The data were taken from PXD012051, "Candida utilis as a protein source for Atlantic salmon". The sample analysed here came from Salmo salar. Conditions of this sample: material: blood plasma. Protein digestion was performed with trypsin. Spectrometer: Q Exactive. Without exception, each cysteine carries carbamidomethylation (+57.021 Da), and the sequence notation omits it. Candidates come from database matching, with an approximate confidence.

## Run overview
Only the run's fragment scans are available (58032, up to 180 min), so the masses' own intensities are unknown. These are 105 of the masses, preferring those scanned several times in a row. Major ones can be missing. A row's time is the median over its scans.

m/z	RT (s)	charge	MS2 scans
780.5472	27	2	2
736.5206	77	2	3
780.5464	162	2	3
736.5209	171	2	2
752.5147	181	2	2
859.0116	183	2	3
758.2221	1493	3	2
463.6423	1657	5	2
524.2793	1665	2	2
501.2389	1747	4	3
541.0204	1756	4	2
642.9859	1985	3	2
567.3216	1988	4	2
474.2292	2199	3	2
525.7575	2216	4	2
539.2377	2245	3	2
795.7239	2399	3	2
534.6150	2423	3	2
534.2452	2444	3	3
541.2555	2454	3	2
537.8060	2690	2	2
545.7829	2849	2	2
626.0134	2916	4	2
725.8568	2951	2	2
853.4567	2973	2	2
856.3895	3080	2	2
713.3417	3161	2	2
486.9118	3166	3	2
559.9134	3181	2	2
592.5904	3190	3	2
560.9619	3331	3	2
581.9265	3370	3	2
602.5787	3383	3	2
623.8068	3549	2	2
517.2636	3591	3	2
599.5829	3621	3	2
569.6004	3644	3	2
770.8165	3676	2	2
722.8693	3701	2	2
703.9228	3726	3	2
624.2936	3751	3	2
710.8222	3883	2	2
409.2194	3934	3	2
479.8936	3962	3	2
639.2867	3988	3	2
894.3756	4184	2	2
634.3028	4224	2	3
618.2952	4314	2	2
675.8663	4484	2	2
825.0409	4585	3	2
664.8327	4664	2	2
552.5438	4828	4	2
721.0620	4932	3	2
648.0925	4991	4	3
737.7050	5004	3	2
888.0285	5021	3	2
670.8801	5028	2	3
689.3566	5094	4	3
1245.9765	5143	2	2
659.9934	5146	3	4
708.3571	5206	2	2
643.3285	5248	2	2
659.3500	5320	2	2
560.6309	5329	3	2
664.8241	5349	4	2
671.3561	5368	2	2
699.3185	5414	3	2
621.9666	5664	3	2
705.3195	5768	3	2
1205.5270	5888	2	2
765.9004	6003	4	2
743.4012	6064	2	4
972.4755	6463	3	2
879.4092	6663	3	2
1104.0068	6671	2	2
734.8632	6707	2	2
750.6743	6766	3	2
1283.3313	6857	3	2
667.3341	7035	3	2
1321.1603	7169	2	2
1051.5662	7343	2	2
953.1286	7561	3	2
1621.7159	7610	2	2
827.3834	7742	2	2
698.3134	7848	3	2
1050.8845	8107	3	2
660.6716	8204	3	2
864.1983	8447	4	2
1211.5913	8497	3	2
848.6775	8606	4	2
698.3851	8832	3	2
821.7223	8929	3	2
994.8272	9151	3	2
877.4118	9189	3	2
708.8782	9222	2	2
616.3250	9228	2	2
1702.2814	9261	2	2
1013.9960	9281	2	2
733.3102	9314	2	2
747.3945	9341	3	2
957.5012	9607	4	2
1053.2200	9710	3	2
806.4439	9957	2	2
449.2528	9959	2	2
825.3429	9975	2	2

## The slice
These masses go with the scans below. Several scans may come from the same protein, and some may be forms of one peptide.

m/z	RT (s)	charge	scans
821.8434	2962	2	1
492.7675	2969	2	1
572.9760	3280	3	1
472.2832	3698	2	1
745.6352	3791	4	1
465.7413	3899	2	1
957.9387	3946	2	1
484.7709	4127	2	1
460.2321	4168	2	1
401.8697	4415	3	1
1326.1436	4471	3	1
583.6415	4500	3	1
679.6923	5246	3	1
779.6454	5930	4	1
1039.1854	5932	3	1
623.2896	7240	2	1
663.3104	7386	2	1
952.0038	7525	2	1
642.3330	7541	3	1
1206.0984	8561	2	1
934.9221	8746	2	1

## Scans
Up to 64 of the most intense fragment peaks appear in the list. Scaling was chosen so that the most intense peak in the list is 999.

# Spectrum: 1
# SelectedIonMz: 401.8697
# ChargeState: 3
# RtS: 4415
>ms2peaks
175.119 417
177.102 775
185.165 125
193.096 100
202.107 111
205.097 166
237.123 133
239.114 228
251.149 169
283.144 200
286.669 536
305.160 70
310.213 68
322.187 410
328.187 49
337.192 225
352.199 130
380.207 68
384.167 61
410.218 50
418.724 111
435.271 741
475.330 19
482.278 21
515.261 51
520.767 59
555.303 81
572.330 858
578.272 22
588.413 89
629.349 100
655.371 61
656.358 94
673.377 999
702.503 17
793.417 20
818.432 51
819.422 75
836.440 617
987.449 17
Hits:
- YGFYTHLFR - very strong, 99%
Assigned peaks: 175.119 [y1+], 322.187 [y2+], 435.271 [y3+], 572.330 [y4+], 286.669 [y4++], 673.377 [y5+], 337.192 [y5++], 836.440 [y6+], 418.724 [y6++], 520.767 [y8++], 305.160 [y2-NH3+], 555.303 [y4-NH3+], 655.371 [y5-H2O+], 328.187 [y5-H2O++], 818.432 [y6-H2O+], 819.422 [y6-NH3+], 193.096 [a2+], 177.102 [int. GF-CO], 205.097 [int. GF], 239.114 [int. TH], 251.149 [int. HL], 352.199 [int. THL], 515.261 [int. YTHL]

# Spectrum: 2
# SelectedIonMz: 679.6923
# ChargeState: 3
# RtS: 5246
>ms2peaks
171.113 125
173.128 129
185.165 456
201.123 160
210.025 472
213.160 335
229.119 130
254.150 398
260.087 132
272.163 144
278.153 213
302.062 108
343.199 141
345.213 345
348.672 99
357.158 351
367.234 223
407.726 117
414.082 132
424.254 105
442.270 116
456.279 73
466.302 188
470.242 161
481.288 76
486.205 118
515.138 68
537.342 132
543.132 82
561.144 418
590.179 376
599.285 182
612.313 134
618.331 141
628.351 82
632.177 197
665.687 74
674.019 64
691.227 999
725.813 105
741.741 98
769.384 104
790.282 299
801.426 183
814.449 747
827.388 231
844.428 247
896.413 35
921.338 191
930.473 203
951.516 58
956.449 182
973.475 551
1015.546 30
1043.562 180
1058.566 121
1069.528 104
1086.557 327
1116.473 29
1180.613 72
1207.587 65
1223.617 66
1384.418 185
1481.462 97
Hits:
- (+43.01)-RPIAFTDEIHPVCLPTK - very weak, 25%
Assigned peaks: 345.213 [y3+], 618.331 [y5+], 814.449 [y7+], 407.726 [y7++], 951.516 [y8+], 481.288 [b4+], 628.351 [b5+], 844.428 [b7+], 973.475 [b8+], 1086.557 [b9+], 1223.617 [b10+], 612.313 [b10++], 956.449 [b8-NH3+], 1069.528 [b9-NH3+], 1058.566 [a9+], 674.019 [precursor-NH3+++], 357.158 [int. PVC], 470.242 [int. PVCL]

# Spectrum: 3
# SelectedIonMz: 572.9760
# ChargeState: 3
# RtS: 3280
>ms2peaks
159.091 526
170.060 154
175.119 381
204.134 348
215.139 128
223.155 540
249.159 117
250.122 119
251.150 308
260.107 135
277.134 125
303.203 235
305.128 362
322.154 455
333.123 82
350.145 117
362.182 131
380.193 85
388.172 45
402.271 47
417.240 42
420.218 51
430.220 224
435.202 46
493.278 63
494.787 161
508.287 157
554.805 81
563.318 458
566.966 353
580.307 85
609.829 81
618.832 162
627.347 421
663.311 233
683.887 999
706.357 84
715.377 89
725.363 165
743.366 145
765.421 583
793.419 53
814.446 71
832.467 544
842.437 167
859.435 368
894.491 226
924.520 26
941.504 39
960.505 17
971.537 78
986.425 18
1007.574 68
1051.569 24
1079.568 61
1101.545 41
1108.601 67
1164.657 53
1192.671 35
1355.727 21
Hits: unassigned

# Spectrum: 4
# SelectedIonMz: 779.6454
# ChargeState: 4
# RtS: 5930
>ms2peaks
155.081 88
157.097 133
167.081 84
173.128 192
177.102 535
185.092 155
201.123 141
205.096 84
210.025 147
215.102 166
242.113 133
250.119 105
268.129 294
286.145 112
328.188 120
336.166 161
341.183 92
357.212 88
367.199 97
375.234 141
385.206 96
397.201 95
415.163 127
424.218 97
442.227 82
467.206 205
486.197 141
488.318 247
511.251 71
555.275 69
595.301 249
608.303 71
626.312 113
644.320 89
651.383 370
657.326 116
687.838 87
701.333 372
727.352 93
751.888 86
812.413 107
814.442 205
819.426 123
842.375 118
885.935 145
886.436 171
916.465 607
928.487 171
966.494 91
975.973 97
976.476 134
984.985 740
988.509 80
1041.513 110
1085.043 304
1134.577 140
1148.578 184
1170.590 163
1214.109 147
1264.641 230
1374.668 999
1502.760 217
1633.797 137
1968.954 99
Hits:
- GFPSTVTSAVSIPTHMKPEGYNYYLLSR - very strong, 99%
Assigned peaks: 375.234 [y3+], 488.318 [y4+], 651.383 [y5+], 814.442 [y6+], 928.487 [y7+], 1148.578 [y9+], 1374.668 [y11+], 687.838 [y11++], 1502.760 [y12+], 751.888 [y12++], 1633.797 [y13+], 885.935 [y14++], 1968.954 [y16+], 984.985 [y16++], 1085.043 [y18++], 1134.577 [y19++], 205.096 [b2+], 976.476 [y16-NH3++], 177.102 [a2+], 157.097 [int. PS-CO], 167.081 [int. PS-H2O], 173.128 [int. TV-CO], 185.092 [int. PS], 201.123 [int. TV], 336.166 [int. PTH], 385.206 [int. PSTV], 397.201 [int. HMK], 467.206 [int. PTHM], 595.301 [int. PTHMK], 886.436 [y14++ 13C]

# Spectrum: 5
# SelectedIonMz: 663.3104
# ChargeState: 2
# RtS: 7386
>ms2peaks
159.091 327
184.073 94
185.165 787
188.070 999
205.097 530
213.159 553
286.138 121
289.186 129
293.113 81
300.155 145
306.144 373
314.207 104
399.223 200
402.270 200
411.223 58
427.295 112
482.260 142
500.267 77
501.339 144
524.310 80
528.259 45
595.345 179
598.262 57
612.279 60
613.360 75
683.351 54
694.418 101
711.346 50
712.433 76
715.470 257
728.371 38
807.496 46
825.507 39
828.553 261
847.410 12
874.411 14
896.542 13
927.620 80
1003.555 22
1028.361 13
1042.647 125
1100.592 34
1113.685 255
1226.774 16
Hits:
- VTGWGNLYETW - strong, 90%
Assigned peaks: 205.097 [y1+], 306.144 [y2+], 728.371 [b7+], 874.411 [b8-NH3+], 159.091 [W immonium]

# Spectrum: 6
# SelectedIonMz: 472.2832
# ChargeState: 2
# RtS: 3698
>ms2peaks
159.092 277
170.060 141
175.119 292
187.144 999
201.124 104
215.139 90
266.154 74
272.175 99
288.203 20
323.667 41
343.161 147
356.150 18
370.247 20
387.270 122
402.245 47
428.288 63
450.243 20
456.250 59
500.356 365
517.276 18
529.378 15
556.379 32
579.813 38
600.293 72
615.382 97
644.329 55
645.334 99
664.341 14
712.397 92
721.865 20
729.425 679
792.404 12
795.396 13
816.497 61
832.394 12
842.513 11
Hits:
- TINDILVR - very strong, 99%
Assigned peaks: 175.119 [y1+], 387.270 [y3+], 500.356 [y4+], 615.382 [y5+], 729.425 [y6+], 842.513 [y7+], 215.139 [b2+], 370.247 [y3-NH3+], 712.397 [y6-NH3+], 187.144 [a2+], 343.161 [int. IND]

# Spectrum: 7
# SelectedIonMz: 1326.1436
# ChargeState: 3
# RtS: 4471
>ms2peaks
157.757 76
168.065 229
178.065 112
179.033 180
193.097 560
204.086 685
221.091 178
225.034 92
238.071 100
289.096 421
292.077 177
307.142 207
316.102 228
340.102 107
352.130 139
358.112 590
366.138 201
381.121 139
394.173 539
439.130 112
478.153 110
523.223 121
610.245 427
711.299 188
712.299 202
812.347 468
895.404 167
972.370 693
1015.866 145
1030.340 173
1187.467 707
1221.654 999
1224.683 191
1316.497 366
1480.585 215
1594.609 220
Hits:
- GYMCQCDYDCLTHNECCIDYESQCTTSESCK selected as M+2 - moderate, 80%
- GYMCQCDYDCLTHN(+0.98)ECCIDYESQCTTSESCK selected as M+1 - very weak, 10%
A deamidated peptide is hard to tell from a heavier isotope of the unmodified one.
Assigned peaks for the first candidate: 307.142 [y2+], 394.173 [y3+], 523.223 [y4+], 610.245 [y5+], 711.299 [y6+], 812.347 [y7+], 972.370 [y8+], 1187.467 [y10+], 1316.497 [y11+], 1594.609 [y13+], 221.091 [b2+], 352.130 [b3+], 193.097 [a2+], 289.096 [int. CQ], 292.077 [int. MC], 439.130 [int. CDY], 712.299 [y6+ 13C]

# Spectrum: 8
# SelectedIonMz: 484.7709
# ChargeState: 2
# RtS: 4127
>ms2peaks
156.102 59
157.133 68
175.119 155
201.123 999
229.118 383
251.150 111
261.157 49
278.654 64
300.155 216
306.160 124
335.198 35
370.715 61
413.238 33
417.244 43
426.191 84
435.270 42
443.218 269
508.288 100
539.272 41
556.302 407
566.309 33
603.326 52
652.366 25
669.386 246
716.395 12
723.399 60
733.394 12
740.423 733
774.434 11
Hits:
- DIALLHMR - very strong, 99%
Assigned peaks: 175.119 [y1+], 306.160 [y2+], 443.218 [y3+], 556.302 [y4+], 278.654 [y4++], 669.386 [y5+], 335.198 [y5++], 740.423 [y6+], 370.715 [y6++], 229.118 [b2+], 300.155 [b3+], 413.238 [b4+], 426.191 [y3-NH3+], 539.272 [y4-NH3+], 652.366 [y5-NH3+], 723.399 [y6-NH3+], 201.123 [a2+], 435.270 [int. ALLH]
Probable co-eluting peptide: HITVGPAGIWGVNK (3+), giving 251.150 [b2+], 261.157 [y2+], 417.244 [y4+], 508.288 [b5+], 603.326 [y5+], 733.394 [b8+]

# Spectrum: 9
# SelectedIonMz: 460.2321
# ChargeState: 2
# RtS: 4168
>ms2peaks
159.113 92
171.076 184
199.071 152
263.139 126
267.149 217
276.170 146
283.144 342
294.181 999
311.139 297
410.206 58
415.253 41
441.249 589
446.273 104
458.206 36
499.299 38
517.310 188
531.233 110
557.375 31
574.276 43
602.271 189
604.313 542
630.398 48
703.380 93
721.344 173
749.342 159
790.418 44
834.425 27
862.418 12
Hits:
- ESVYFFK - very strong, 99%
Assigned peaks: 294.181 [y2+], 441.249 [y3+], 604.313 [y4+], 703.380 [y5+], 790.418 [y6+], 276.170 [y2-H2O+], 199.071 [b2-H2O+], 263.139 [int. VY], 283.144 [int. YF-CO], 311.139 [int. YF], 410.206 [int. VYF], 458.206 [int. YFF]

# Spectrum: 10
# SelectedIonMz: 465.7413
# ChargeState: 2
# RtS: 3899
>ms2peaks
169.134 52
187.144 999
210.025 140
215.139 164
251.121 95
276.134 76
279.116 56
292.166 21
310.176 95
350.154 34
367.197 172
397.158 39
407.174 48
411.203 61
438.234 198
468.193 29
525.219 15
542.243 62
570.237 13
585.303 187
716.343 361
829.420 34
Hits:
- TLMFAGYK - very strong, 99%
Assigned peaks: 310.176 [y2+], 367.197 [y3+], 438.234 [y4+], 585.303 [y5+], 716.343 [y6+], 829.420 [y7+], 215.139 [b2+], 292.166 [y2-H2O+], 187.144 [a2+], 251.121 [int. MF-CO], 276.134 [int. FAG], 279.116 [int. MF], 350.154 [int. MFA], 407.174 [int. MFAG]

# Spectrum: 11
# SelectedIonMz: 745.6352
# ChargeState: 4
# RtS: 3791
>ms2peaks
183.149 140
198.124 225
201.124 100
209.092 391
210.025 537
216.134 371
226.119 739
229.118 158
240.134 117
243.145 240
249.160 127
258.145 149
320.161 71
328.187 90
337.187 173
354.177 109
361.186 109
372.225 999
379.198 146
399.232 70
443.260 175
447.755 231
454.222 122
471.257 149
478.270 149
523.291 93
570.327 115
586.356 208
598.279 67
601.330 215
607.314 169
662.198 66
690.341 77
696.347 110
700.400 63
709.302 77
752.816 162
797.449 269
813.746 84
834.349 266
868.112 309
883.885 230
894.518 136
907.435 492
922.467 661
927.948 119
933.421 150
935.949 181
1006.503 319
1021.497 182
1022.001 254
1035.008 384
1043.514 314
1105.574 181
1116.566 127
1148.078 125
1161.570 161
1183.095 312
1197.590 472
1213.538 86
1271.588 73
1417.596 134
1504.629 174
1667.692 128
Hits:
- SKYYNVNMRDERPFIATPPVSAAPQK - strong, 90%
Assigned peaks: 372.225 [y3+], 443.260 [y4+], 601.330 [y6+], 700.400 [y7+], 797.449 [y8+], 399.232 [y8++], 894.518 [y9+], 447.755 [y9++], 570.327 [y16+++], 216.134 [b2+], 379.198 [b3+], 1271.588 [b10+], 1043.514 [b17++], 258.145 [y2-NH3+], 198.124 [b2-H2O+], 361.186 [b3-H2O+], 1035.008 [b17-NH3++], 240.134 [int. AAP], 523.291 [int. PPVSAA]

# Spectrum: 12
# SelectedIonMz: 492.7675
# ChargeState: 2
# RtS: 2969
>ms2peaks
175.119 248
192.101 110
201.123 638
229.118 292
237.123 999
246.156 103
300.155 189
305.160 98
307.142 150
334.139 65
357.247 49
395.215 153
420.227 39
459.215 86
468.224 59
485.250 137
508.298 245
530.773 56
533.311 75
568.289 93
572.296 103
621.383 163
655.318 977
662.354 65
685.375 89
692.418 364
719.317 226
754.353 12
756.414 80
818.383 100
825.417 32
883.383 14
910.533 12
Against scan 8, the neutral mass is about 15.99 Da heavier. Shared peaks include that scan's b2+, b3+ and y1+. Shifted by that mass: scan 8's y3+ to 459.215, y4+ to 572.296, y5+ to 685.375, y6+ to 756.414.
Hits:
- DIALLHM(+15.99)R - very strong, 99%
Assigned peaks: 175.119 [y1+], 459.215 [y3+], 572.296 [y4+], 685.375 [y5+], 756.414 [y6+], 229.118 [b2+], 300.155 [b3+], 395.215 [y3-CH4SO+], 508.298 [y4-CH4SO+], 621.383 [y5-CH4SO+], 692.418 [y6-CH4SO+], 201.123 [a2+]

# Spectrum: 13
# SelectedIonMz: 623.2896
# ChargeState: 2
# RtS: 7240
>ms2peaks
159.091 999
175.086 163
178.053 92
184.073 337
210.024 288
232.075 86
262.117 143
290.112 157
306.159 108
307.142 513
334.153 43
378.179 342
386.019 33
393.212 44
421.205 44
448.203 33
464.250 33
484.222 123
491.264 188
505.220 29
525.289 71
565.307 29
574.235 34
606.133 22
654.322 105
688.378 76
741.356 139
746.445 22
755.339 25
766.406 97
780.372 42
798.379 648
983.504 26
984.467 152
Hits:
- (+43.01)-AFWGSYLACK - strong, 85%
Assigned peaks: 307.142 [y2+], 378.179 [y3+], 491.264 [y4+], 654.322 [y5+], 741.356 [y6+], 798.379 [y7+], 984.467 [y8+], 262.117 [b2+], 448.203 [b3+], 505.220 [b4+], 290.112 [y2-NH3+], 780.372 [y7-H2O+], 484.222 [y8-NH3++], 574.235 [b5-H2O+], 232.075 [int. AC], 306.159 [int. FW-CO], 334.153 [int. FW], 421.205 [int. GSYL], 159.091 [W immonium]

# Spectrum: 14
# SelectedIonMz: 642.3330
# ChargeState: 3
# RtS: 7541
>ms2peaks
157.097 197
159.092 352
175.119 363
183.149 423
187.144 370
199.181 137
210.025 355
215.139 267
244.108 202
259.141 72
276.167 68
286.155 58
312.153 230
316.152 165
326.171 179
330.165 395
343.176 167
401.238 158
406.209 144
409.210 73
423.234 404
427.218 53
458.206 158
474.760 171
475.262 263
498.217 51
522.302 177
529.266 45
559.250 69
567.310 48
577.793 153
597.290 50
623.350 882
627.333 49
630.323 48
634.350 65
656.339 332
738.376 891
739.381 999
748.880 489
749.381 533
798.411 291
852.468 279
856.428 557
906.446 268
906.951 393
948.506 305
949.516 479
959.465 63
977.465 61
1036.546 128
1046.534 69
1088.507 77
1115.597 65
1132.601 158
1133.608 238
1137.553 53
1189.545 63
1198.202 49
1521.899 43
Hits: no reliable match

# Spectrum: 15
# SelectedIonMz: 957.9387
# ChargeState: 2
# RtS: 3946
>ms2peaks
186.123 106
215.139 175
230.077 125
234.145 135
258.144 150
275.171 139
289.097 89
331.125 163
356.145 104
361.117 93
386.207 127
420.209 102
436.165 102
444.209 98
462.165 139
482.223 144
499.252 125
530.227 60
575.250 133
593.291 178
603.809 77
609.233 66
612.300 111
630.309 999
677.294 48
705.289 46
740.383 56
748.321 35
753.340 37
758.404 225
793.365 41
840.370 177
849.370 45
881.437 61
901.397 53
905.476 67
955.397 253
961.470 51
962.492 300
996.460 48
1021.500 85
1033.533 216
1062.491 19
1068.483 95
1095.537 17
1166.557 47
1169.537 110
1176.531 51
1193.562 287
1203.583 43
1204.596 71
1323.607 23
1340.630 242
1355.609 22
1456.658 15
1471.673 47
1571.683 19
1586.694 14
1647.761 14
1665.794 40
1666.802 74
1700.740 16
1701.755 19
Hits:
- ITDNMFCAGFKPEEQK - very strong, 99%
Assigned peaks: 275.171 [y2+], 630.309 [y5+], 758.404 [y6+], 905.476 [y7+], 962.492 [y8+], 1033.533 [y9+], 1193.562 [y10+], 1340.630 [y11+], 1471.673 [y12+], 793.365 [y13++], 1700.740 [y14+], 901.397 [y15++], 215.139 [b2+], 444.209 [b4+], 575.250 [b5+], 258.144 [y2-NH3+], 386.207 [y3-H2O+], 612.300 [y5-H2O+], 1176.531 [y10-NH3+], 1323.607 [y11-NH3+], 705.289 [b6-NH3+], 230.077 [int. DN], 289.097 [int. CAG], 331.125 [int. TDN], 356.145 [int. PEE], 361.117 [int. DNM], 436.165 [int. FCAG], 462.165 [int. TDNM], 1701.755 [y14+ 13C]

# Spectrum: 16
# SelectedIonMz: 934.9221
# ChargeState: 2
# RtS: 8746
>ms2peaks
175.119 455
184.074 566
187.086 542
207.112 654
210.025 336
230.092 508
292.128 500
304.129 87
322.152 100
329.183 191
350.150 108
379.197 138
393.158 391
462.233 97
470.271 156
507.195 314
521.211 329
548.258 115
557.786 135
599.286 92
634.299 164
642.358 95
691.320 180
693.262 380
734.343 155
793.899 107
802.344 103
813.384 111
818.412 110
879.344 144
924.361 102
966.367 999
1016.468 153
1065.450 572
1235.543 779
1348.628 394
Hits:
- (+43.01)-WYQIGIVSWGEGCDR - strong, 90%
Assigned peaks: 175.119 [y1+], 507.195 [y4+], 693.262 [y6+], 879.344 [y7+], 966.367 [y8+], 1065.450 [y9+], 1235.543 [y11+], 1348.628 [y12+], 230.092 [b1+], 393.158 [b2+], 521.211 [b3+], 634.299 [b4+], 691.320 [b5+], 292.128 [int. YQ], 462.233 [int. YQIG]

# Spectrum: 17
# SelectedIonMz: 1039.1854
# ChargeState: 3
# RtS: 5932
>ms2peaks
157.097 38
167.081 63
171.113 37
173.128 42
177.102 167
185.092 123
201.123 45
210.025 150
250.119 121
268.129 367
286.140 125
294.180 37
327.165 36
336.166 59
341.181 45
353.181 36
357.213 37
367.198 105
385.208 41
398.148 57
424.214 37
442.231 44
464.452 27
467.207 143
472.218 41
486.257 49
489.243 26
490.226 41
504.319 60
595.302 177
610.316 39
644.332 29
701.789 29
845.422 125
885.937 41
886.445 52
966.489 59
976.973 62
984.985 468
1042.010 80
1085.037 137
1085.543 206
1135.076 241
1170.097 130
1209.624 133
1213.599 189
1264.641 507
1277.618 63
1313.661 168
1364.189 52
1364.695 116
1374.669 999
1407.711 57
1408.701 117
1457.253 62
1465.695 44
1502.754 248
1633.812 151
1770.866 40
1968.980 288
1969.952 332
Same neutral mass as scan 4, in a different charge state and at about the same time. The peaks in common include scan 4's y11+, y12+, y13+, y14++, y16+, y16++ and y18++.
Hits:
- GFPSTVTSAVSIPTHMKPEGYNYYLLSR - strong, 90%
Assigned peaks: 1277.618 [y10+], 1374.669 [y11+], 1502.754 [y12+], 1633.812 [y13+], 1770.866 [y14+], 885.937 [y14++], 1968.980 [y16+], 984.985 [y16++], 1085.037 [y18++], 1170.097 [y20++], 1213.599 [y21++], 1313.661 [y23++], 1364.189 [y24++], 1407.711 [y25++], 490.226 [b5+], 472.218 [b5-H2O+], 1085.543 [b21-H2O++], 177.102 [a2+], 157.097 [int. PS-CO], 167.081 [int. PS-H2O], 171.113 [int. AV], 173.128 [int. TV-CO], 185.092 [int. PS], 201.123 [int. TV], 268.129 [int. PST-H2O], 286.140 [int. PST], 336.166 [int. PTH], 385.208 [int. PSTV], 467.207 [int. PTHM], 486.257 [int. PSTVT], 595.302 [int. PTHMK], 886.445 [y14++ 13C], 1364.695 [y24++ 13C]

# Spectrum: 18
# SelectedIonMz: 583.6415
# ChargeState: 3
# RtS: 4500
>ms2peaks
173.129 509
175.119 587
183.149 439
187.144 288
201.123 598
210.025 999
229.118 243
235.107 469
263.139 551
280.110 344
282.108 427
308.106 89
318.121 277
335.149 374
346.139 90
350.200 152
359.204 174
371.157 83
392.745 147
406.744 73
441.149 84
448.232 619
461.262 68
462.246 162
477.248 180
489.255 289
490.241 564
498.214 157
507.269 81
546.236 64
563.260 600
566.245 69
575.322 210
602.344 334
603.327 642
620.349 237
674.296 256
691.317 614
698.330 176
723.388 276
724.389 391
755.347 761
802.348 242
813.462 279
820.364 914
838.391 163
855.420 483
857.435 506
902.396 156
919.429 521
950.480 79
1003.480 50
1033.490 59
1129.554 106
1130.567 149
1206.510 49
Hits:
- QQIHLPIVEQDICR - very strong, 99%
Assigned peaks: 175.119 [y1+], 335.149 [y2+], 448.232 [y3+], 563.260 [y4+], 691.317 [y5+], 820.364 [y6+], 919.429 [y7+], 1129.554 [y9+], 507.269 [b4+], 620.349 [b5+], 359.204 [b6++], 318.121 [y2-NH3+], 546.236 [y4-NH3+], 674.296 [y5-NH3+], 802.348 [y6-H2O+], 902.396 [y7-NH3+], 489.255 [b4-H2O+], 490.241 [b4-NH3+], 602.344 [b5-H2O+], 603.327 [b5-NH3+], 350.200 [b6-H2O++], 813.462 [b7-NH3+], 406.744 [b7-H2O++], 201.123 [int. VE-CO], 229.118 [int. VE], 1130.567 [y9+ 13C]

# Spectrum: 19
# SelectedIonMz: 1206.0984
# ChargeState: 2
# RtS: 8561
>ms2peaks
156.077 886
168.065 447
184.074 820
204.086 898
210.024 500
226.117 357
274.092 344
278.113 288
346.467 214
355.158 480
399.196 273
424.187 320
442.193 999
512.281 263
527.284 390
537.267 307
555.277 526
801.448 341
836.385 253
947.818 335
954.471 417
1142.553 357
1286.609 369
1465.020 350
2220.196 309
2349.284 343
Hits:
- SPQELLCGASLISDEWILTAAH - strong, 90%
Assigned peaks: 156.077 [y1+], 399.196 [y4+], 512.281 [y5+], 1142.553 [y10+], 442.193 [b4+], 555.277 [b5+], 424.187 [b4-H2O+], 537.267 [b5-H2O+], 527.284 [a5+], 355.158 [int. PQE]

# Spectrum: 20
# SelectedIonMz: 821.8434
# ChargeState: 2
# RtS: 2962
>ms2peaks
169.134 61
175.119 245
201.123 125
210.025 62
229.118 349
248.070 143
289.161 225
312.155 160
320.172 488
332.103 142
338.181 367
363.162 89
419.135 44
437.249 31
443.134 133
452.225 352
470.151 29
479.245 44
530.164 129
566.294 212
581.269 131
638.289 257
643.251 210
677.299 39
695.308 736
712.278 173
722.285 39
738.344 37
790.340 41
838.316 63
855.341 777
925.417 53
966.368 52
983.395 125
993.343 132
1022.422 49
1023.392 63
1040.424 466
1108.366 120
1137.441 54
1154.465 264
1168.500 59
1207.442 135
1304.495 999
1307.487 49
Hits:
- QLSCNGQCGGEYNR - very strong, 99%
Assigned peaks: 175.119 [y1+], 289.161 [y2+], 452.225 [y3+], 581.269 [y4+], 638.289 [y5+], 695.308 [y6+], 855.341 [y7+], 983.395 [y8+], 1040.424 [y9+], 1154.465 [y10+], 677.299 [y6-H2O+], 838.316 [y7-NH3+], 966.368 [y8-NH3+], 1023.392 [y9-NH3+], 1137.441 [y10-NH3+], 312.155 [b3-NH3+], 643.251 [b6-NH3+], 201.123 [int. LS], 248.070 [int. SC], 332.103 [int. CNG], 419.135 [int. SCNG]

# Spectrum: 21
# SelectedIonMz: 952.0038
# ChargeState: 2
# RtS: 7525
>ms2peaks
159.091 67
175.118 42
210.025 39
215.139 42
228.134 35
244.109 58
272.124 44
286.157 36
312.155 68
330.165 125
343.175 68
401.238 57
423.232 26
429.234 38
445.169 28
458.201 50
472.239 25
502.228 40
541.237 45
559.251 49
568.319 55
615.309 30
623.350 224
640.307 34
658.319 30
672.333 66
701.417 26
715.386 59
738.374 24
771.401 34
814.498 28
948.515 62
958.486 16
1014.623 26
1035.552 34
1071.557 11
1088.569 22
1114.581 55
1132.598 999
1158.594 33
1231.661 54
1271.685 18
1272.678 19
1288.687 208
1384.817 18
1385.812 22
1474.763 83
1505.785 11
Hits:
- ITDVWGVPSPIDTVFTR - very strong, 99%
Assigned peaks: 175.118 [y1+], 423.232 [y3+], 623.350 [y5+], 738.374 [y6+], 948.515 [y8+], 1035.552 [y9+], 1132.598 [y10+], 1231.661 [y11+], 1288.687 [y12+], 1474.763 [y13+], 215.139 [b2+], 330.165 [b3+], 429.234 [b4+], 615.309 [b5+], 672.333 [b6+], 771.401 [b7+], 1114.581 [y10-H2O+], 312.155 [b3-H2O+], 401.238 [a4+], 244.109 [int. WG], 286.157 [int. VW], 343.175 [int. VWG], 458.201 [int. DVWG], 502.228 [int. TDVW], 159.091 [W immonium]

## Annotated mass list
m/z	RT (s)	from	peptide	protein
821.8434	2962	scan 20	QLSCNGQCGGEYNR	Proteoglycan 4 isoform X1 (A0A1S3PA95)
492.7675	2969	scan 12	DIALLHM(+15.99)R	Prothrombin (A0A1S3KUC3)
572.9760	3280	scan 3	unassigned	-
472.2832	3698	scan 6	TINDILVR	Prothrombin (A0A1S3KUC3)
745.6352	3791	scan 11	SKYYNVNMRDERPFIATPPVSAAPQK	Proteoglycan 4 isoform X1 (A0A1S3PA95)
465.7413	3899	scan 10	TLMFAGYK	Prothrombin (A0A1S3KUC3)
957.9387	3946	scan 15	ITDNMFCAGFKPEEQK	Prothrombin (A0A1S3KUC3)
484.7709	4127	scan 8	DIALLHMR	Prothrombin (A0A1S3KUC3)
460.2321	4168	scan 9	ESVYFFK	Proteoglycan 4 isoform X1 (A0A1S3PA95)
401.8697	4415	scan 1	YGFYTHLFR	Prothrombin (A0A1S3KUC3)
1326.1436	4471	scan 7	GYMCQCDYDCLTHNECCIDYESQCTTSESCK selected as M+2 (uncertain)	Proteoglycan 4 isoform X1 (A0A1S3PA95)
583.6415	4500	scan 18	QQIHLPIVEQDICR	Prothrombin (A0A1S3KUC3)
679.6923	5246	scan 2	(+43.01)-RPIAFTDEIHPVCLPTK (only a guess)	Prothrombin (A0A1S3KUC3), if the peptide is right
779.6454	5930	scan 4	GFPSTVTSAVSIPTHMKPEGYNYYLLSR	Proteoglycan 4 isoform X1 (A0A1S3PA95)
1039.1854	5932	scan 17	GFPSTVTSAVSIPTHMKPEGYNYYLLSR	Proteoglycan 4 isoform X1 (A0A1S3PA95)
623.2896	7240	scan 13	(+43.01)-AFWGSYLACK	Prothrombin (A0A1S3KUC3)
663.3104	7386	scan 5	VTGWGNLYETW	Prothrombin (A0A1S3KUC3)
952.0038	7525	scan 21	ITDVWGVPSPIDTVFTR	Proteoglycan 4 isoform X1 (A0A1S3PA95)
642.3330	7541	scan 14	unassigned	-
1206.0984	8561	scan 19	SPQELLCGASLISDEWILTAAH	Prothrombin (A0A1S3KUC3)
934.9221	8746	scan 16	(+43.01)-WYQIGIVSWGEGCDR	Prothrombin (A0A1S3KUC3)

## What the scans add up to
- Scans 1, 5, 6, 8, 10, 12, 13, 15, 16, 18 and 19: 10 peptides of Prothrombin (LOC106561958, A0A1S3KUC3). These scans cover residues 81-90, 382-403, 415-422, 459-466, 488-495, 498-508, 520-533, 540-555, 578-592 and 596-604 of its 622 residues. Scan 2 may belong here too.
- Scans 4, 7, 9, 11, 17, 20 and 21: 6 peptides of Proteoglycan 4 isoform X1 (LOC106584136, A0A1S3PA95). These scans cover residues 21-65, 553-569, 625-631 and 684-737 of its 756 residues.